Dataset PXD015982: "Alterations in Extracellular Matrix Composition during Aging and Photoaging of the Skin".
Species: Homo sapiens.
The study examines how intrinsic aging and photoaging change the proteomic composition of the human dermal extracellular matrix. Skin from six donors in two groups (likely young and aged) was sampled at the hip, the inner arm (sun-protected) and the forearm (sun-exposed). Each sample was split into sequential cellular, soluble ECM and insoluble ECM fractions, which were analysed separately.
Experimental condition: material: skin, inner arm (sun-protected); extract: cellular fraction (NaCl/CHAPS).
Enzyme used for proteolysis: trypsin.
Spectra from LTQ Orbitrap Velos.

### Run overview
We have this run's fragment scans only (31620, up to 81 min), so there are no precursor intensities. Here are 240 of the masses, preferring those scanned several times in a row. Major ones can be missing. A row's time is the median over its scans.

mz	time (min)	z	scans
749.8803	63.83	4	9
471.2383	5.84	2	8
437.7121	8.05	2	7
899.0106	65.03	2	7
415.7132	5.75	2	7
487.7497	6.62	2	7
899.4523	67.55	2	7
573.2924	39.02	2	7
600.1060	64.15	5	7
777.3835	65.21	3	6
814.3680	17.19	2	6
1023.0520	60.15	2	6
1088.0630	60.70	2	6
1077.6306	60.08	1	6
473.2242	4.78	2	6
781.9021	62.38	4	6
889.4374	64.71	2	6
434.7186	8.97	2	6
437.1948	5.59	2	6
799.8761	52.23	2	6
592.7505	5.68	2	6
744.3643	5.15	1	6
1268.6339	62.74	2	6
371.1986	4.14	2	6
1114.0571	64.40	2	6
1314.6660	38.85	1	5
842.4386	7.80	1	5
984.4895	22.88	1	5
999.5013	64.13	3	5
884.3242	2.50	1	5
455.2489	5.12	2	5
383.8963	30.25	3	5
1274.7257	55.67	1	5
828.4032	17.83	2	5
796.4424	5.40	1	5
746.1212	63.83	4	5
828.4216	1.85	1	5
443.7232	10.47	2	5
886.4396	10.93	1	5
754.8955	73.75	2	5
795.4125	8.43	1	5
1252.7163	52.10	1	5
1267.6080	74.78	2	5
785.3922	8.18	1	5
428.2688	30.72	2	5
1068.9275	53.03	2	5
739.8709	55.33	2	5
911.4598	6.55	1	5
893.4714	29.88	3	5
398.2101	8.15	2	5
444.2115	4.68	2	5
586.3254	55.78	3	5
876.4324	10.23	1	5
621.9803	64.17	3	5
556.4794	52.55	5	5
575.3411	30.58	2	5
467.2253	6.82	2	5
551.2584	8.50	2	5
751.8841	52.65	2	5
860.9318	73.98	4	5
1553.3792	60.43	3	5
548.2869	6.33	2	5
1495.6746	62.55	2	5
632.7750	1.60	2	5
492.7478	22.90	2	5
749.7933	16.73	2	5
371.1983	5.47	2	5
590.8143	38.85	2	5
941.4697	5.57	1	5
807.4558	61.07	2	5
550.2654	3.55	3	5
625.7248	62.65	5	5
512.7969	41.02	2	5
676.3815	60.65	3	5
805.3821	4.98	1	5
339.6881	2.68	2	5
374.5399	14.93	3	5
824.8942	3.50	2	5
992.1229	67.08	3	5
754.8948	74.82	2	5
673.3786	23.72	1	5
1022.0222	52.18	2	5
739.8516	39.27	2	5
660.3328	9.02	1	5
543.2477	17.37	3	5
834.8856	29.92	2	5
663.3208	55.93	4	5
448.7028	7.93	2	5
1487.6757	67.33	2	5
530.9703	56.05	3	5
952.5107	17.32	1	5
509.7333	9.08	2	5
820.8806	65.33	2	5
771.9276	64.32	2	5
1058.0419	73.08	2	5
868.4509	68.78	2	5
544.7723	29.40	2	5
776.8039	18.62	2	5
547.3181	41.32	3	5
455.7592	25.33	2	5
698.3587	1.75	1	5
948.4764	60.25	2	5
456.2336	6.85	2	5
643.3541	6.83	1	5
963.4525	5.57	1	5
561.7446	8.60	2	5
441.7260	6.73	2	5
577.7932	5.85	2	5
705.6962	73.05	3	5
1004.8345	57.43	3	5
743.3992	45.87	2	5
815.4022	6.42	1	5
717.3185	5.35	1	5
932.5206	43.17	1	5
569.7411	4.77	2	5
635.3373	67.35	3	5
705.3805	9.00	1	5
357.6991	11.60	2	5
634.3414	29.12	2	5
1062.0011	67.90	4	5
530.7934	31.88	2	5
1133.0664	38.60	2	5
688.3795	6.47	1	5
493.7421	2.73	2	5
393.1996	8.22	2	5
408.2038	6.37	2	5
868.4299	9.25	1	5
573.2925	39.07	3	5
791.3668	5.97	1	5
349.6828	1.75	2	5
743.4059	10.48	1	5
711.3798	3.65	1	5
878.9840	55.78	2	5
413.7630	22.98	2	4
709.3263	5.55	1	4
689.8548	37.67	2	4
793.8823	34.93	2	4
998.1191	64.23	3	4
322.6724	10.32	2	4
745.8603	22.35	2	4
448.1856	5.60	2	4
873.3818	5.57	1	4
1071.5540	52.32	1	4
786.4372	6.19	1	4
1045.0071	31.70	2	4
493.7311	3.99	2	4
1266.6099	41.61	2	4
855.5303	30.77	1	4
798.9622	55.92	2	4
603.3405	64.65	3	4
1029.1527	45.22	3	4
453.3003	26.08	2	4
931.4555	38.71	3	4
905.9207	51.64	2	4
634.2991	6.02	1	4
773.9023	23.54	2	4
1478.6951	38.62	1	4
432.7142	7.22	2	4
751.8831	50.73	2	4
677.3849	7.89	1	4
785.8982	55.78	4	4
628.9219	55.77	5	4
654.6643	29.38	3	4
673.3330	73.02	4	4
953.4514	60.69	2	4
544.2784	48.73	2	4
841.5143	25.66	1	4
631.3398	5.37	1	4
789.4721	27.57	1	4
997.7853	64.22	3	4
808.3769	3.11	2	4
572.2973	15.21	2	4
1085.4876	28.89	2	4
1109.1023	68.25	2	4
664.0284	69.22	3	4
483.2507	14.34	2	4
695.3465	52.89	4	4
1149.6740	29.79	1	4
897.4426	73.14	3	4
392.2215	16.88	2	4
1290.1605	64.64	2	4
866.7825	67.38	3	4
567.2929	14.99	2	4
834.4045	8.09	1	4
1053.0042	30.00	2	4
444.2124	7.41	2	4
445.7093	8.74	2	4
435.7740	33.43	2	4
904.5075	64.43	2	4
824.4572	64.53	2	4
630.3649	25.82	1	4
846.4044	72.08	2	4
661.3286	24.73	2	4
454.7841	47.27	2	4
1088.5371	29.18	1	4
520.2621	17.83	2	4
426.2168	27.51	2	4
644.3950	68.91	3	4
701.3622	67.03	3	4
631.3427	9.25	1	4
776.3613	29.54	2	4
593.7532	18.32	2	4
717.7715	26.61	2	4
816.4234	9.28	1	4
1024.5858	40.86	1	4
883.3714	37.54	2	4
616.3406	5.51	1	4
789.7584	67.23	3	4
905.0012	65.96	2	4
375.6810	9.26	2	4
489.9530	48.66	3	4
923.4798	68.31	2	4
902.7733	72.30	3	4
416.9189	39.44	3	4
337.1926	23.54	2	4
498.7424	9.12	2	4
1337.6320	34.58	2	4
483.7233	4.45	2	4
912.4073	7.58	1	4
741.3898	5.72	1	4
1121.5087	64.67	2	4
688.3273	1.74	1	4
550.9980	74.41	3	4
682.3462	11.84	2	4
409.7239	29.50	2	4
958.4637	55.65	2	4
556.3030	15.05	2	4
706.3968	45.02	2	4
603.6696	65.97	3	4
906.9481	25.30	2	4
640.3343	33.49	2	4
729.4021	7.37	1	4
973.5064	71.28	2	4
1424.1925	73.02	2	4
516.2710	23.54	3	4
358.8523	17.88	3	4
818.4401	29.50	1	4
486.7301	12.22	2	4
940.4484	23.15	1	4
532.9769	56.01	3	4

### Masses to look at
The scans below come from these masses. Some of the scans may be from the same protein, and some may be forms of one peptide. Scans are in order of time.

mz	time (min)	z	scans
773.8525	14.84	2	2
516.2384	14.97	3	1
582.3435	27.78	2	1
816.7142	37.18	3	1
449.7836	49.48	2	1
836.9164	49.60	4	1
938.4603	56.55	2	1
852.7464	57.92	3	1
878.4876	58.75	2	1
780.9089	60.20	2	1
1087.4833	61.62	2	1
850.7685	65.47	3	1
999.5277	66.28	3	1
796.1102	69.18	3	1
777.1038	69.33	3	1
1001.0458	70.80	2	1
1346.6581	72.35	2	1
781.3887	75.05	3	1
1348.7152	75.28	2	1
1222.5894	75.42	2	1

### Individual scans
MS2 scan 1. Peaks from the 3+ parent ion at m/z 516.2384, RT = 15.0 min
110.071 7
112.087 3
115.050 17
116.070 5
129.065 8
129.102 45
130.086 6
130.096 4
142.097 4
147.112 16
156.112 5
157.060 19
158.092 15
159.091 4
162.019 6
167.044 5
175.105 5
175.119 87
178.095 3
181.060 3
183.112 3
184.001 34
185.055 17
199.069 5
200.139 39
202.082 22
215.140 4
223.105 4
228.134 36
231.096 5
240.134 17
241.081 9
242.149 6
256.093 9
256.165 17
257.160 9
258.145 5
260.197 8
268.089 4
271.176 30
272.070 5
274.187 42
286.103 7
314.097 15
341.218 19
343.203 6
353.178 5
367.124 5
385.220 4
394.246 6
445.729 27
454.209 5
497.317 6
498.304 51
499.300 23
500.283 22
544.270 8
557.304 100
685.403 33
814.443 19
Peak annotations:
m/z 175.119: y1
m/z 274.187: y2
m/z 500.283: y4
m/z 557.304: y5
m/z 685.403: y6
m/z 343.203: y6++
m/z 814.443: y7
m/z 544.270: y10++
m/z 202.082: b2
m/z 158.092: y1-NH3
m/z 257.160: y2-NH3
m/z 385.220: y3-H2O
m/z 185.055: b2-NH3
m/z 314.097: b3-NH3
m/z 240.134: internal EK-H2O
m/z 258.145: internal EK
m/z 112.087: imm(R-NH3)
Likeliest peptide: SNEEGSEEKGPEVR
Match confidence: very strong

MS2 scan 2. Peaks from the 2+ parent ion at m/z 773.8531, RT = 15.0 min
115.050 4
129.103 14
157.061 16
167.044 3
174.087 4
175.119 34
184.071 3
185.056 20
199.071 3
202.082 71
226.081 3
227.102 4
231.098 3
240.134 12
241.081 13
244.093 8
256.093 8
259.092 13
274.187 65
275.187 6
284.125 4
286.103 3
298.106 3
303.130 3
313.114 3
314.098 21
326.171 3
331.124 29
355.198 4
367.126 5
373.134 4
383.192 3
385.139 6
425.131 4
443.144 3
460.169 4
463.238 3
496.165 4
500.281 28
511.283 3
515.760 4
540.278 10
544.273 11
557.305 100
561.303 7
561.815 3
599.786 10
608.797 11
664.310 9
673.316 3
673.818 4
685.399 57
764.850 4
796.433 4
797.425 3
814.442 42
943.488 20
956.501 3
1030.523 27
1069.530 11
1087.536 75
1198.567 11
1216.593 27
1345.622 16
Same neutral mass as scan 1, at another charge and at about the same time. Recurring here: scan 1's b2, y1, y2, y4, y5, y6, y7 and y10++.
Peak annotations:
m/z 175.119: y1
m/z 274.187: y2
m/z 500.281: y4
m/z 557.305: y5
m/z 685.399: y6
m/z 814.442: y7
m/z 943.488: y8
m/z 1030.523: y9
m/z 515.760: y9++
m/z 1087.536: y10
m/z 544.273: y10++
m/z 1216.593: y11
m/z 608.797: y11++
m/z 1345.622: y12
m/z 673.316: y12++
m/z 202.082: b2
m/z 331.124: b3
m/z 460.169: b4
m/z 540.278: y5-NH3
m/z 796.433: y7-H2O
m/z 797.425: y7-NH3
m/z 463.238: y8-H2O++
m/z 1069.530: y10-H2O
m/z 1198.567: y11-H2O
m/z 599.786: y11-H2O++
m/z 664.310: y12-H2O++
m/z 184.071: b2-H2O
m/z 185.056: b2-NH3
m/z 313.114: b3-H2O
m/z 314.098: b3-NH3
m/z 443.144: b4-NH3
m/z 174.087: a2
m/z 303.130: a3
m/z 764.850: parent-H2O++
m/z 226.081: internal NE-H2O
m/z 227.102: internal PE
m/z 231.098: internal EE-CO
m/z 241.081: internal EE-H2O
m/z 244.093: internal NE
m/z 259.092: internal EE
m/z 284.125: internal GPE
m/z 326.171: internal PEV
m/z 373.134: internal NEE
m/z 383.192: internal GPEV
m/z 673.818: y12++ M+1
Likeliest peptide: SNEEGSEEKGPEVR
Match confidence: very strong

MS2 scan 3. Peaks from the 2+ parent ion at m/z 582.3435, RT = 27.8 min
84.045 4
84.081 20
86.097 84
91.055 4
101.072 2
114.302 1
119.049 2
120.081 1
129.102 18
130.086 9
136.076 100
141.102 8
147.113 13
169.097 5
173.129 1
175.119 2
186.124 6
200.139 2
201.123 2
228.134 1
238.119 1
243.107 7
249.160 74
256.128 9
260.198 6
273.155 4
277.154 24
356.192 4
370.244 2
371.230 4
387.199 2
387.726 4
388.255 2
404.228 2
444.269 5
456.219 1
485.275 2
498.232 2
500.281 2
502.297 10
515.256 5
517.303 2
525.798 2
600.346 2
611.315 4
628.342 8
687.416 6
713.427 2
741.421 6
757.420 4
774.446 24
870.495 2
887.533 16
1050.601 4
Peak annotations:
m/z 147.113: y1
m/z 260.198: y2
m/z 388.255: y3
m/z 502.297: y4
m/z 687.416: y5
m/z 774.446: y6
m/z 387.726: y6++
m/z 887.533: y7
m/z 444.269: y7++
m/z 1050.601: y8
m/z 525.798: y8++
m/z 277.154: b2
m/z 129.102: y1-H2O
m/z 130.086: y1-NH3
m/z 370.244: y3-H2O
m/z 371.230: y3-NH3
m/z 485.275: y4-NH3
m/z 757.420: y6-NH3
m/z 870.495: y7-NH3
m/z 500.281: b8-H2O++
m/z 249.160: a2
m/z 173.129: internal LS-CO
m/z 201.123: internal LS
m/z 243.107: internal NQ
m/z 273.155: internal SK[Carbamidomethyl]
m/z 356.192: internal NQL
m/z 387.199: internal SK[Carbamidomethyl]N
m/z 515.256: internal SK[Carbamidomethyl]NQ
m/z 84.045: imm(Q-NH3)
m/z 84.081: imm(K-NH3)
m/z 86.097: imm(L/I)
m/z 101.072: imm(Q)
m/z 136.076: imm(Y)
Likeliest peptide: LYLSK[Carbamidomethyl]NQLK
Match confidence: strong

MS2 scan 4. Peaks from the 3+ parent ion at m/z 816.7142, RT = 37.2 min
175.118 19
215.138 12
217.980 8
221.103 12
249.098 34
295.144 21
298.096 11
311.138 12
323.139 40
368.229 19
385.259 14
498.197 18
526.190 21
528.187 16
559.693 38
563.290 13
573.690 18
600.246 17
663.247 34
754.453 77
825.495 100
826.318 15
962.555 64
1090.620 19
Peak annotations:
m/z 175.118: y1
m/z 385.259: y3
m/z 754.453: y7
m/z 825.495: y8
m/z 962.555: y9
m/z 1090.620: y10
m/z 526.190: b5
m/z 663.247: b6
m/z 826.318: b7
m/z 573.690: b9++
m/z 368.229: y3-NH3
m/z 498.197: a5
Likeliest peptide: SGDEHHYC[Carbamidomethyl]C[Carbamidomethyl]IVQHAGLAQPLR
Match confidence: very strong

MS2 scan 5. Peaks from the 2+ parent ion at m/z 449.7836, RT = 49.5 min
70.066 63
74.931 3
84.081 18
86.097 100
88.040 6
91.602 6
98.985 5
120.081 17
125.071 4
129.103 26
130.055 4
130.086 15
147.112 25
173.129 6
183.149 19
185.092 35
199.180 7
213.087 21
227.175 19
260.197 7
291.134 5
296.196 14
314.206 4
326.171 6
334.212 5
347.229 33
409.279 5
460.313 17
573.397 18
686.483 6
Peak annotations:
m/z 147.112: y1
m/z 260.197: y2
m/z 573.397: y5
m/z 686.483: y6
m/z 213.087: b2
m/z 326.171: b3
m/z 129.103: y1-H2O
m/z 130.086: y1-NH3
m/z 185.092: a2
m/z 199.180: internal LI-CO
m/z 227.175: internal LI
m/z 296.196: internal LTV-H2O
m/z 314.206: internal LTV
m/z 84.081: imm(K-NH3)
m/z 86.097: imm(L/I)
Likeliest peptide: [Gln->pyro-Glu]-QTLTVLIK
Match confidence: very strong

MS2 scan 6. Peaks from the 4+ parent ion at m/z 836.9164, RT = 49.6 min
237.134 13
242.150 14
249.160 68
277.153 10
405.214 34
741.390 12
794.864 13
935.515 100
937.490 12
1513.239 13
Peak annotations:
m/z 741.390: y6
m/z 935.515: y8
m/z 794.864: y14++
m/z 277.153: b2
m/z 405.214: b3
m/z 249.160: a2
m/z 242.150: internal IQ
Likeliest peptide: YIQVVYLHNNNISVVGSSDFC[Carbamidomethyl]PPGHNTK[Carbamidomethyl]K
Match confidence: very weak
Other contenders: YIQVVYLHNNNISVVGSSDFC[Carbamidomethyl]PPGH[Carbamidomethyl]NTKK, very weak

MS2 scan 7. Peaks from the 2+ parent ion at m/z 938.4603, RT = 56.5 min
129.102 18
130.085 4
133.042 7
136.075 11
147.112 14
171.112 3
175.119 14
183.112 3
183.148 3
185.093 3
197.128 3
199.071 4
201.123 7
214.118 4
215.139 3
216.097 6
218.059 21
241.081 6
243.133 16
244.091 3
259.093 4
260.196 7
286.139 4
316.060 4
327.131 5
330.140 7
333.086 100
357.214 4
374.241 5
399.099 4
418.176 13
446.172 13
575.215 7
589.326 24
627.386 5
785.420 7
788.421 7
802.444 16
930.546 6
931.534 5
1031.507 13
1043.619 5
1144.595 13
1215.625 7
Peak annotations:
m/z 147.112: y1
m/z 260.196: y2
m/z 374.241: y3
m/z 589.326: y5
m/z 802.444: y7
m/z 930.546: y8
m/z 1043.619: y9
m/z 218.059: b2
m/z 333.086: b3
m/z 446.172: b4
m/z 575.215: b5
m/z 129.102: y1-H2O
m/z 130.085: y1-NH3
m/z 357.214: y3-NH3
m/z 785.420: y7-NH3
m/z 133.042: a1
m/z 418.176: a4
m/z 183.112: internal VT-H2O
m/z 201.123: internal VT
m/z 214.118: internal NV
m/z 215.139: internal LE-CO
m/z 216.097: internal TN
m/z 241.081: internal EE-H2O
m/z 243.133: internal LE
m/z 259.093: internal EE
m/z 286.139: internal GDL
m/z 330.140: internal TNN
Likeliest peptide: C[Carbamidomethyl]GDLEEELKNVTNNLK
Match confidence: very strong

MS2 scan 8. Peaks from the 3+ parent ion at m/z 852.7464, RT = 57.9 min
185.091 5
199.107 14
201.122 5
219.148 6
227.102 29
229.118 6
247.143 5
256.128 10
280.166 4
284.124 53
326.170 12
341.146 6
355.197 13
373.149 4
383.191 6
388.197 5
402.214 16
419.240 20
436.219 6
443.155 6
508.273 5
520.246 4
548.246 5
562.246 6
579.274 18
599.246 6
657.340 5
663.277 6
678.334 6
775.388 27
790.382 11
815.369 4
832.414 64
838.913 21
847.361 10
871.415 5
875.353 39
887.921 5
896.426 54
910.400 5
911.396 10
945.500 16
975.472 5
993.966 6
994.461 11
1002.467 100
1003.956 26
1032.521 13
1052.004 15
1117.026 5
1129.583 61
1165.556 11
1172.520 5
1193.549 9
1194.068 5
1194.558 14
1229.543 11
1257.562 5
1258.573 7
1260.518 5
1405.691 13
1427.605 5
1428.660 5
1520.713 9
Peak annotations:
m/z 419.240: y3
m/z 579.274: y4
m/z 678.334: y5
m/z 775.388: y6
m/z 388.197: y6++
m/z 832.414: y7
m/z 945.500: y8
m/z 1032.521: y9
m/z 1129.583: y10
m/z 1405.691: y12
m/z 1520.713: y13
m/z 838.913: y14++
m/z 896.426: y15++
m/z 1002.467: y17++
m/z 1052.004: y18++
m/z 1193.549: y21++
m/z 402.214: y3-NH3
m/z 562.246: y4-NH3
m/z 887.921: y15-NH3++
m/z 993.966: y17-NH3++
m/z 436.219: b5-H2O
m/z 185.091: internal PS
m/z 199.107: internal PE-CO
m/z 201.122: internal SL
m/z 227.102: internal PE
m/z 229.118: internal EV
m/z 284.124: internal GPE
m/z 326.170: internal PEV
m/z 355.197: internal PSLG
m/z 383.191: internal GPEV
m/z 548.246: internal RDFE
m/z 994.461: y17-NH3++ M+1
Likeliest peptide: GIGPEVPDDRDFEPSLGPVC[Carbamidomethyl]PFR
Match confidence: very strong

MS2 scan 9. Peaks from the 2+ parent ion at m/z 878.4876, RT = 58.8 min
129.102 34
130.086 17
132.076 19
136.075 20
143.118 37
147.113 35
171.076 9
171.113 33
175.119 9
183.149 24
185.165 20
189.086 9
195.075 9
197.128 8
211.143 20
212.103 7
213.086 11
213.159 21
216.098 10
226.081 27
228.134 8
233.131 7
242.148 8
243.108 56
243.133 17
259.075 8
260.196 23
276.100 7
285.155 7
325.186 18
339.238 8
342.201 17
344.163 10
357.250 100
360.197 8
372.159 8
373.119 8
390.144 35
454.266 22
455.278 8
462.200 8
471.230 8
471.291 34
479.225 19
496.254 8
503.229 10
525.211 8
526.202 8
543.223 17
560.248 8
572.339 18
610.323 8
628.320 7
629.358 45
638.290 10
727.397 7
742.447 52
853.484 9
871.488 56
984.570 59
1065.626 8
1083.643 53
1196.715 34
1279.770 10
Peak annotations:
m/z 147.113: y1
m/z 260.196: y2
m/z 357.250: y3
m/z 471.291: y4
m/z 572.339: y5
m/z 629.358: y6
m/z 742.447: y7
m/z 871.488: y8
m/z 984.570: y9
m/z 1083.643: y10
m/z 1196.715: y11
m/z 171.113: b2
m/z 285.155: b3
m/z 560.248: b5
m/z 129.102: y1-H2O
m/z 130.086: y1-NH3
m/z 339.238: y3-H2O
m/z 454.266: y4-NH3
m/z 853.484: y8-H2O
m/z 1065.626: y10-H2O
m/z 727.397: y13-H2O++
m/z 496.254: b5-CH4SO
m/z 543.223: b5-NH3
m/z 143.118: a2
m/z 183.149: internal PL-CO
m/z 185.165: internal IV-CO
m/z 211.143: internal PL
m/z 212.103: internal NP
m/z 213.159: internal IV
m/z 216.098: internal TN
m/z 228.134: internal LN
m/z 243.108: internal NQ
m/z 243.133: internal IE
m/z 276.100: internal QM[Oxidation]
m/z 325.186: internal NPL
m/z 342.201: internal VIE
m/z 360.197: internal M[Oxidation]IV
m/z 390.144: internal NQM[Oxidation]
m/z 503.229: internal LNQM[Oxidation]
Likeliest peptide: GLNQM[Oxidation]IVIELGTNPLK
Match confidence: very strong

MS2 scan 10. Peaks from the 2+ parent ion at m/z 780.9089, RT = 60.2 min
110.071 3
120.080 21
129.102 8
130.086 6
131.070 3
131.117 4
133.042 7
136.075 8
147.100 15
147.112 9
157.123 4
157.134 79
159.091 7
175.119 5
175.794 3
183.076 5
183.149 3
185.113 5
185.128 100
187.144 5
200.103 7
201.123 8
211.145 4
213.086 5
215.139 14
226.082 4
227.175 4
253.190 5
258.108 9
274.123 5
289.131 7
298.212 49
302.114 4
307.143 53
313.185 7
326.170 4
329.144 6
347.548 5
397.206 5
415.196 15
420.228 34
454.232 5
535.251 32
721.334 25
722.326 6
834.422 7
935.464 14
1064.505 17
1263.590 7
Peak annotations:
m/z 147.112: y1
m/z 307.143: y2
m/z 420.228: y3
m/z 535.251: y4
m/z 721.334: y5
m/z 834.422: y6
m/z 935.464: y7
m/z 1064.505: y8
m/z 1263.590: y10
m/z 185.128: b2
m/z 298.212: b3
m/z 129.102: y1-H2O
m/z 130.086: y1-NH3
m/z 289.131: y2-H2O
m/z 157.134: a2
m/z 187.144: internal TL-CO
m/z 200.103: internal AQ
m/z 215.139: internal TL
m/z 227.175: internal LL
m/z 258.108: internal QE
m/z 274.123: internal LC[Carbamidomethyl]
m/z 302.114: internal WD
m/z 313.185: internal LAQ
m/z 329.144: internal AQE
m/z 415.196: internal LWD
m/z 133.042: imm(C(cam))
m/z 159.091: imm(W)
Likeliest peptide: ALLAQETLWDLC[Carbamidomethyl]K
Match confidence: very strong

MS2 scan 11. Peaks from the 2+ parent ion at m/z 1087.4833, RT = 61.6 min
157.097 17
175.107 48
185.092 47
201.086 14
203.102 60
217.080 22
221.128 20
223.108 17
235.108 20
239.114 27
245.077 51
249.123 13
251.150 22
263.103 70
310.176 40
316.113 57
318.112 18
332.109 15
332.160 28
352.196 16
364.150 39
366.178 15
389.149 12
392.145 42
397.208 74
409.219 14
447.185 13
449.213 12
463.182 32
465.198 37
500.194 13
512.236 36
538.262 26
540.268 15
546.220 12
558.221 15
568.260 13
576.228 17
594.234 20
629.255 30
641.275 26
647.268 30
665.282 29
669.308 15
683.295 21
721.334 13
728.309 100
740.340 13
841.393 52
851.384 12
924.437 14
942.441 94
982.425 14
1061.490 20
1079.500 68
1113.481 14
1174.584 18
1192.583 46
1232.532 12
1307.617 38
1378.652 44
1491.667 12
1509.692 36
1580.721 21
Peak annotations:
m/z 310.176: y2
m/z 397.208: y3
m/z 512.236: y4
m/z 641.275: y5
m/z 728.309: y6
m/z 841.393: y7
m/z 942.441: y8
m/z 1079.500: y9
m/z 1192.583: y10
m/z 1307.617: y11
m/z 1378.652: y12
m/z 1509.692: y13
m/z 1580.721: y14
m/z 203.102: b2
m/z 465.198: b4
m/z 594.234: b5
m/z 665.282: b6
m/z 1232.532: b11
m/z 924.437: y8-H2O
m/z 1061.490: y9-H2O
m/z 1174.584: y10-H2O
m/z 1491.667: y13-H2O
m/z 185.092: b2-H2O
m/z 332.160: b3-H2O
m/z 447.185: b4-H2O
m/z 576.228: b5-H2O
m/z 647.268: b6-H2O
m/z 175.107: a2
m/z 201.086: internal EA
m/z 217.080: internal SE
m/z 221.128: internal TF-CO
m/z 235.108: internal FD-CO
m/z 239.114: internal HT
m/z 245.077: internal DE
m/z 249.123: internal TF
m/z 251.150: internal LH
m/z 263.103: internal FD
m/z 316.113: internal DEA
m/z 318.112: internal MAD
m/z 332.109: internal SED
m/z 352.196: internal LHT
m/z 364.150: internal TFD
m/z 366.178: internal DLH
m/z 389.149: internal AMAD
m/z 392.145: internal FDE
m/z 463.182: internal FDEA
Likeliest peptide: TTFDEAMADLHTLSEDSYK
Match confidence: very strong

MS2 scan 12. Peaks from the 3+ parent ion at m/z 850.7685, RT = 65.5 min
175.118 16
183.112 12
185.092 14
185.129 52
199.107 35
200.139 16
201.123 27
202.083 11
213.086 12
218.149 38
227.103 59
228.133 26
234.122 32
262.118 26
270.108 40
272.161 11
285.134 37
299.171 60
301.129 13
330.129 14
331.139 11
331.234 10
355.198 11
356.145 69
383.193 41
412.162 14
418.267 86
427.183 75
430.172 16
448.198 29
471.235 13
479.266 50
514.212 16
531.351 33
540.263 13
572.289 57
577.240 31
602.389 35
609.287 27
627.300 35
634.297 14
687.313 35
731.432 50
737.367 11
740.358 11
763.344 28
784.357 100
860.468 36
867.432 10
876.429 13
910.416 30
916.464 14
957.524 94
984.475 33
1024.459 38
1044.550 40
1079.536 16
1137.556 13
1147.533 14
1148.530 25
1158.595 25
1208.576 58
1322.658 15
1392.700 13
Peak annotations:
m/z 218.149: y2
m/z 331.234: y3
m/z 418.267: y4
m/z 531.351: y5
m/z 602.389: y6
m/z 731.432: y7
m/z 860.468: y8
m/z 957.524: y9
m/z 479.266: y9++
m/z 1044.550: y10
m/z 1158.595: y11
m/z 185.129: b2
m/z 299.171: b3
m/z 916.464: b8
m/z 1079.536: b9
m/z 540.263: b9++
m/z 1208.576: b10
m/z 1392.700: b12
m/z 200.139: y2-H2O
m/z 201.123: y2-NH3
m/z 272.161: internal AIS
m/z 330.129: internal EEA
m/z 356.145: internal PEE
m/z 412.162: internal HYE-H2O
m/z 427.183: internal PEEA
m/z 430.172: internal HYE
m/z 448.198: internal FHY
m/z 471.235: internal SVFH
m/z 577.240: internal FHYE
m/z 627.300: internal PEEAIS
Likeliest peptide: ALNFSVFHYEIANSPEEAISLAK
Match confidence: very strong

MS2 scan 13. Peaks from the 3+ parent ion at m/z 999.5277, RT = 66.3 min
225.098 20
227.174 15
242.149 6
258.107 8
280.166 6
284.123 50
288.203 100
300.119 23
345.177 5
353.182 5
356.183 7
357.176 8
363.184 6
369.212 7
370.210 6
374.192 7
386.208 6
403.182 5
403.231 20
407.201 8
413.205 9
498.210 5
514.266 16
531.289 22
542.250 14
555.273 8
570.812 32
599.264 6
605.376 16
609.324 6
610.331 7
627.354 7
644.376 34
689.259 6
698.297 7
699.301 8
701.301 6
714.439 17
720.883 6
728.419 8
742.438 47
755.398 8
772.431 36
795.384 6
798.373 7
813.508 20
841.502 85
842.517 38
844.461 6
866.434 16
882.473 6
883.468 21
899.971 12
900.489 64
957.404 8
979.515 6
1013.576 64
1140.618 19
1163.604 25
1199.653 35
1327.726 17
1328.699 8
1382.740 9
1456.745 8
Peak annotations:
m/z 288.203: y2
m/z 403.231: y3
m/z 531.289: y4
m/z 644.376: y5
m/z 772.431: y6
m/z 900.489: y7
m/z 1013.576: y8
m/z 1199.653: y9
m/z 1327.726: y10
m/z 1456.745: y11
m/z 227.174: b2
m/z 605.376: b5
m/z 742.438: b6
m/z 841.502: b7
m/z 1140.618: b10
m/z 570.812: b10++
m/z 627.354: b11++
m/z 1382.740: b12
m/z 386.208: y3-NH3
m/z 514.266: y4-NH3
m/z 755.398: y6-NH3
m/z 882.473: y7-H2O
m/z 883.468: y7-NH3
m/z 714.439: a6
m/z 813.508: a7
m/z 242.149: internal LQ
m/z 258.107: internal EQ
m/z 300.119: internal PSD
m/z 357.176: internal LQD
m/z 370.210: internal LQQ
m/z 374.192: internal HHV
m/z 403.182: internal QHH
m/z 413.205: internal PSDL
m/z 599.264: internal PSDLEG
Likeliest peptide: LLLQHHVPSDLEGTEQWLQQLQDLR
Match confidence: very strong

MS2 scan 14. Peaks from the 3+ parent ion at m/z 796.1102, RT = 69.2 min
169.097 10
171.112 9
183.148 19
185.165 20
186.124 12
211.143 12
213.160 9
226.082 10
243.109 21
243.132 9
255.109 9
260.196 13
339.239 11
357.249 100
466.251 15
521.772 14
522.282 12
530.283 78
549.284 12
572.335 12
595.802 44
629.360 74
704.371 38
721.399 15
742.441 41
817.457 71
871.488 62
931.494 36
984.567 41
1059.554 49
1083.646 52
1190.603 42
Relative to scan 9, this peptide measures about 630.35 Da heavier. Recurring here: that scan's y2, y3, y5, y6, y7, y8, y9 and y10. Shifted by that mass: that scan's b5 to 1190.603 (b10 here).
Peak annotations:
m/z 260.196: y2
m/z 357.249: y3
m/z 572.335: y5
m/z 629.360: y6
m/z 742.441: y7
m/z 871.488: y8
m/z 984.567: y9
m/z 1083.646: y10
m/z 704.371: b6
m/z 817.457: b7
m/z 931.494: b8
m/z 466.251: b8++
m/z 1059.554: b9
m/z 530.283: b9++
m/z 1190.603: b10
m/z 595.802: b10++
m/z 339.239: y3-H2O
m/z 521.772: b9-NH3++
m/z 171.112: internal GL
m/z 183.148: internal PL-CO
m/z 185.165: internal IV-CO
m/z 211.143: internal PL
m/z 213.160: internal IV
m/z 243.109: internal NQ
m/z 243.132: internal IE
Likeliest peptide: K[Carbamidomethyl]VTFNGLNQMIVIELGTNPLK
Match confidence: weak
Other contenders: [Carbamidomethyl]-KVTFNGLNQMIVIELGTNPLK, very weak

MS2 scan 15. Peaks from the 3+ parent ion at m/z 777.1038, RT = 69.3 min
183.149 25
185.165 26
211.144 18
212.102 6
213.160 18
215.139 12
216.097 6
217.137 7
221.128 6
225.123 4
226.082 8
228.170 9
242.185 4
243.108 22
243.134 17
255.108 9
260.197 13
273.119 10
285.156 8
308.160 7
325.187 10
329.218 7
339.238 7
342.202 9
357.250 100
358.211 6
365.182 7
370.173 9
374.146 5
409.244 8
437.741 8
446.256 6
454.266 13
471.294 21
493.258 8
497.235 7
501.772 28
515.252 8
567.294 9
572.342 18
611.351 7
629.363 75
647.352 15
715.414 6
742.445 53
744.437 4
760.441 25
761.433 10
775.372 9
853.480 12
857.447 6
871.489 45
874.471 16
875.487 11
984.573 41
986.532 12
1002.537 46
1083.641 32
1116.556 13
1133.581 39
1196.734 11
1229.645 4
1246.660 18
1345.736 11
Relative to scan 9, this peptide measures about 573.33 Da heavier. Shared peaks include scan 9's y4, y5, y6, y7, y8, y9, y10 and y11. Shifted by that mass: scan 9's b5 to 1133.581 (b10 here).
Peak annotations:
m/z 260.197: y2
m/z 357.250: y3
m/z 471.294: y4
m/z 572.342: y5
m/z 629.363: y6
m/z 742.445: y7
m/z 871.489: y8
m/z 984.573: y9
m/z 1083.641: y10
m/z 1196.734: y11
m/z 228.170: b2
m/z 329.218: b3
m/z 647.352: b6
m/z 760.441: b7
m/z 874.471: b8
m/z 437.741: b8++
m/z 1002.537: b9
m/z 501.772: b9++
m/z 1133.581: b10
m/z 567.294: b10++
m/z 1246.660: b11
m/z 1345.736: b12
m/z 242.185: y2-H2O
m/z 339.238: y3-H2O
m/z 454.266: y4-NH3
m/z 611.351: y6-H2O
m/z 853.480: y8-H2O
m/z 211.144: b2-NH3
m/z 857.447: b8-NH3
m/z 493.258: b9-NH3++
m/z 1116.556: b10-NH3
m/z 1229.645: b11-NH3
m/z 185.165: internal IV-CO
m/z 212.102: internal NP
m/z 213.160: internal IV
m/z 215.139: internal IE-CO
m/z 216.097: internal TN
m/z 225.123: internal IE-H2O
m/z 243.108: internal NQ
m/z 243.134: internal IE
m/z 255.108: internal GTN-H2O
m/z 273.119: internal GTN
m/z 285.156: internal NGL
m/z 325.187: internal NPL
m/z 342.202: internal VIE
m/z 370.173: internal GTNP
m/z 374.146: internal NQM
Likeliest peptide: KVTFNGLNQMIVIELGTNPLK
Match confidence: very strong

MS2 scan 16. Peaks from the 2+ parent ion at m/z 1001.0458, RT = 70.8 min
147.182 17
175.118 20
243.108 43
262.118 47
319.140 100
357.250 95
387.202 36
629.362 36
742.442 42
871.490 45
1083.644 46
Against scan 15, this peptide measures about 328.21 Da lighter. The peaks in common include that scan's y3, y6, y7, y8 and y10. Moved by the same mass: scan 15's b6 to 319.140 (b3 here).
Peak annotations:
m/z 357.250: y3
m/z 629.362: y6
m/z 742.442: y7
m/z 871.490: y8
m/z 1083.644: y10
m/z 262.118: b2
m/z 319.140: b3
m/z 243.108: internal NQ
Likeliest peptide: FNGLNQMIVIELGTNPLK
Match confidence: strong

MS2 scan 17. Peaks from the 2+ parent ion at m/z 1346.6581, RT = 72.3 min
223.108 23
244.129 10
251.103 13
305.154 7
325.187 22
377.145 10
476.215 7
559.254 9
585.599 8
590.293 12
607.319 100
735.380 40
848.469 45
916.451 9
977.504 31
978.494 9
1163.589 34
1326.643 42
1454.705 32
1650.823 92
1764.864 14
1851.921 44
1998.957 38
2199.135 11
Peak annotations:
m/z 607.319: y5
m/z 735.380: y6
m/z 848.469: y7
m/z 977.504: y8
m/z 1163.589: y9
m/z 1326.643: y10
m/z 1454.705: y11
m/z 1650.823: y13
m/z 1764.864: y14
m/z 1851.921: y15
m/z 1998.957: y16
m/z 251.103: b2
m/z 590.293: y5-NH3
m/z 377.145: b4-H2O
m/z 476.215: b5-H2O
m/z 223.108: a2
m/z 244.129: internal SGV
m/z 325.187: internal PVQ
Likeliest peptide: SYSGVSLFSNPVQYWEIQPSTFR
Match confidence: very strong

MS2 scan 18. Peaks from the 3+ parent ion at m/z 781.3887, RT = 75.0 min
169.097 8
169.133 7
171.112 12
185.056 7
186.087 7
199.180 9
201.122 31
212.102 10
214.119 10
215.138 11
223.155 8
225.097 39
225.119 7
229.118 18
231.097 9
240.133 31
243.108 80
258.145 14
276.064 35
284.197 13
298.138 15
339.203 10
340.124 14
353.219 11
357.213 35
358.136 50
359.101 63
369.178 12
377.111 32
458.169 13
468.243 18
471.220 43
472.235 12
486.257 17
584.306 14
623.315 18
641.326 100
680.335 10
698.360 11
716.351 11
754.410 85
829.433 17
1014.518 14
Peak annotations:
m/z 243.108: y2
m/z 358.136: y3
m/z 471.220: y4
m/z 584.306: y5
m/z 641.326: y6
m/z 754.410: y7
m/z 258.145: b2
m/z 357.213: b3
m/z 486.257: b4
m/z 716.351: b6
m/z 829.433: b7
m/z 1014.518: b9
m/z 225.097: y2-H2O
m/z 340.124: y3-H2O
m/z 623.315: y6-H2O
m/z 240.133: b2-H2O
m/z 339.203: b3-H2O
m/z 468.243: b4-H2O
m/z 171.112: internal LG
m/z 186.087: internal QG
m/z 201.122: internal TV
m/z 229.118: internal VE
m/z 231.097: internal ET
m/z 276.064: internal C[Carbamidomethyl]D
m/z 284.197: internal LGL
m/z 359.101: internal C[Carbamidomethyl]DT-H2O
m/z 377.111: internal C[Carbamidomethyl]DT
Likeliest peptide: EKVETELQGVC[Carbamidomethyl]DTVLGLLDSH
Match confidence: very strong

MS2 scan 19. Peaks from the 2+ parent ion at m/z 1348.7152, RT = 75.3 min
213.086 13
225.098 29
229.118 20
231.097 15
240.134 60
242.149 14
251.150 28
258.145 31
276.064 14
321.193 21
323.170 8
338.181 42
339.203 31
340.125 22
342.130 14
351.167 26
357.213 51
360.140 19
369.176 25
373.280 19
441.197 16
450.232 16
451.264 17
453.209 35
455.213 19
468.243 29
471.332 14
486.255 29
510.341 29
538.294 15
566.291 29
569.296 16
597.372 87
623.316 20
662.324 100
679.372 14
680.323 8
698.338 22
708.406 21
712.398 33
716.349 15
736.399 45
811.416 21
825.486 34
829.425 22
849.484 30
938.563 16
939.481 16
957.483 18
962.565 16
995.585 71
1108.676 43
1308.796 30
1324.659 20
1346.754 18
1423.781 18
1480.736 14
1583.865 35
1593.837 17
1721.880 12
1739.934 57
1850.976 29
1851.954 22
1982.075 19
Compared with scan 18, this peptide measures about 354.27 Da heavier. Shared peaks include scan 18's b2, b3, b4, b6 and b7. Shifted by that mass: that scan's y2 to 597.372 (y5 here), y3 to 712.398 (y6 here), y4 to 825.486 (y7 here), y5 to 938.563 (y8 here), y6 to 995.585 (y9 here).
Peak annotations:
m/z 373.280: y3
m/z 510.341: y4
m/z 597.372: y5
m/z 712.398: y6
m/z 825.486: y7
m/z 938.563: y8
m/z 995.585: y9
m/z 1108.676: y10
m/z 1308.796: y12
m/z 1583.865: y14
m/z 1739.934: y16
m/z 258.145: b2
m/z 357.213: b3
m/z 486.255: b4
m/z 716.349: b6
m/z 829.425: b7
m/z 957.483: b8
m/z 1850.976: y17-NH3
m/z 240.134: b2-H2O
m/z 339.203: b3-H2O
m/z 468.243: b4-H2O
m/z 569.296: b5-H2O
m/z 698.338: b6-H2O
m/z 811.416: b7-H2O
m/z 939.481: b8-H2O
m/z 213.086: internal ET-H2O
m/z 225.098: internal SH
m/z 229.118: internal VE
m/z 231.097: internal ET
m/z 242.149: internal LQ
m/z 251.150: internal HL
m/z 276.064: internal C[Carbamidomethyl]D
m/z 338.181: internal SHL
m/z 340.125: internal DSH
m/z 342.130: internal ETE-H2O
m/z 360.140: internal ETE
m/z 451.264: internal SHLI
m/z 453.209: internal LDSH
Likeliest peptide: EKVETELQGVC[Carbamidomethyl]DTVLGLLDSHLIK
Match confidence: very strong

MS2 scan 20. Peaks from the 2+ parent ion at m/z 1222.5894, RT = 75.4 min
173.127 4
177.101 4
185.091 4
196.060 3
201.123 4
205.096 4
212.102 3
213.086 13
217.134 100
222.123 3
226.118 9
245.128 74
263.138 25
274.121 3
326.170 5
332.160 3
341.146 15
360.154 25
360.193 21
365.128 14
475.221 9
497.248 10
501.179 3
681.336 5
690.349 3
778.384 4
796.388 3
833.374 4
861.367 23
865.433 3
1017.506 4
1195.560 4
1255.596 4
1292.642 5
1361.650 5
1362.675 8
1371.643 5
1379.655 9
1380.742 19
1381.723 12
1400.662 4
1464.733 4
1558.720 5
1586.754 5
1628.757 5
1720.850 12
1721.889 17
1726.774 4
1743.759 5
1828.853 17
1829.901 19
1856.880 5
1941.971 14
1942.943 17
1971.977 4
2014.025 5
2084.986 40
Peak annotations:
m/z 263.138: y2
m/z 360.193: y3
m/z 475.221: y4
m/z 205.096: b2
m/z 365.128: b3
m/z 861.367: b7
m/z 1255.596: b11
m/z 1743.759: b16
m/z 1856.880: b17
m/z 2084.986: b19
m/z 245.128: y2-H2O
m/z 1721.889: y16-H2O
m/z 1726.774: b16-NH3
m/z 177.101: a2
m/z 833.374: a7
m/z 326.170: internal LDP
m/z 341.146: internal PQD
m/z 360.154: internal DPF
m/z 497.248: internal PQDR
m/z 501.179: internal C[Carbamidomethyl]PQD
Likeliest peptide: GFC[Carbamidomethyl]PQDRPPSLGSWASILDPFP
Match confidence: strong

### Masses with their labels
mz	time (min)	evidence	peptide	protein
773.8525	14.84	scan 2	SNEEGSEEKGPEVR	SFN
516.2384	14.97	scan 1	SNEEGSEEKGPEVR	SFN
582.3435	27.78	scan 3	LYLSK[Carbamidomethyl]NQLK	DCN
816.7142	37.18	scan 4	SGDEHHYC[Carbamidomethyl]C[Carbamidomethyl]IVQHAGLAQPLR	FCGRT
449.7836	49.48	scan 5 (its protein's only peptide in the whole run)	[Gln->pyro-Glu]-QTLTVLIK	PCDHGC3 (rests on one peptide)
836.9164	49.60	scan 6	YIQVVYLHNNNISVVGSSDFC[Carbamidomethyl]PPGHNTK[Carbamidomethyl]K (only a guess)	DCN, if the peptide is right
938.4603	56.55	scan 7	C[Carbamidomethyl]GDLEEELKNVTNNLK	TPM4
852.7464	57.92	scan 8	GIGPEVPDDRDFEPSLGPVC[Carbamidomethyl]PFR	DCN
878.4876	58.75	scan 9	GLNQM[Oxidation]IVIELGTNPLK	DCN
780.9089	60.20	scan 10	ALLAQETLWDLC[Carbamidomethyl]K	FAM180B
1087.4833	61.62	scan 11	TTFDEAMADLHTLSEDSYK	SFN
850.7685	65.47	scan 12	ALNFSVFHYEIANSPEEAISLAK	SFN
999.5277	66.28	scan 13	LLLQHHVPSDLEGTEQWLQQLQDLR	FAM180B
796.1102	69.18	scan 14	K[Carbamidomethyl]VTFNGLNQMIVIELGTNPLK (site uncertain)	DCN
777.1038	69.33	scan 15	KVTFNGLNQMIVIELGTNPLK	DCN
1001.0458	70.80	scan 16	FNGLNQMIVIELGTNPLK	DCN
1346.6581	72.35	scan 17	SYSGVSLFSNPVQYWEIQPSTFR	DCN
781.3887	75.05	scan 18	EKVETELQGVC[Carbamidomethyl]DTVLGLLDSH	SFN
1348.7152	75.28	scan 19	EKVETELQGVC[Carbamidomethyl]DTVLGLLDSHLIK	SFN
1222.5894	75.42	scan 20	GFC[Carbamidomethyl]PQDRPPSLGSWASILDPFP	FAM180B

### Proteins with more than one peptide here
- Scans 1, 2, 11, 12, 18 and 19: 5 peptides of 14-3-3 protein sigma (SFN, P31947). These scans cover residues 69-82, 86-109 and 173-214 of its 248 residues.
- Scans 3, 8, 9, 14, 15, 16 and 17: 6 peptides of Decorin (DCN, P07585). These scans cover residues 35-57, 134-142, 167-187 and 323-345 of its 359 residues. Scan 6 may belong here too.
- Scans 10, 13 and 20: 3 peptides of Protein FAM180B (FAM180B, Q6P0A1). These scans cover residues 84-108 and 149-183 of its 183 residues.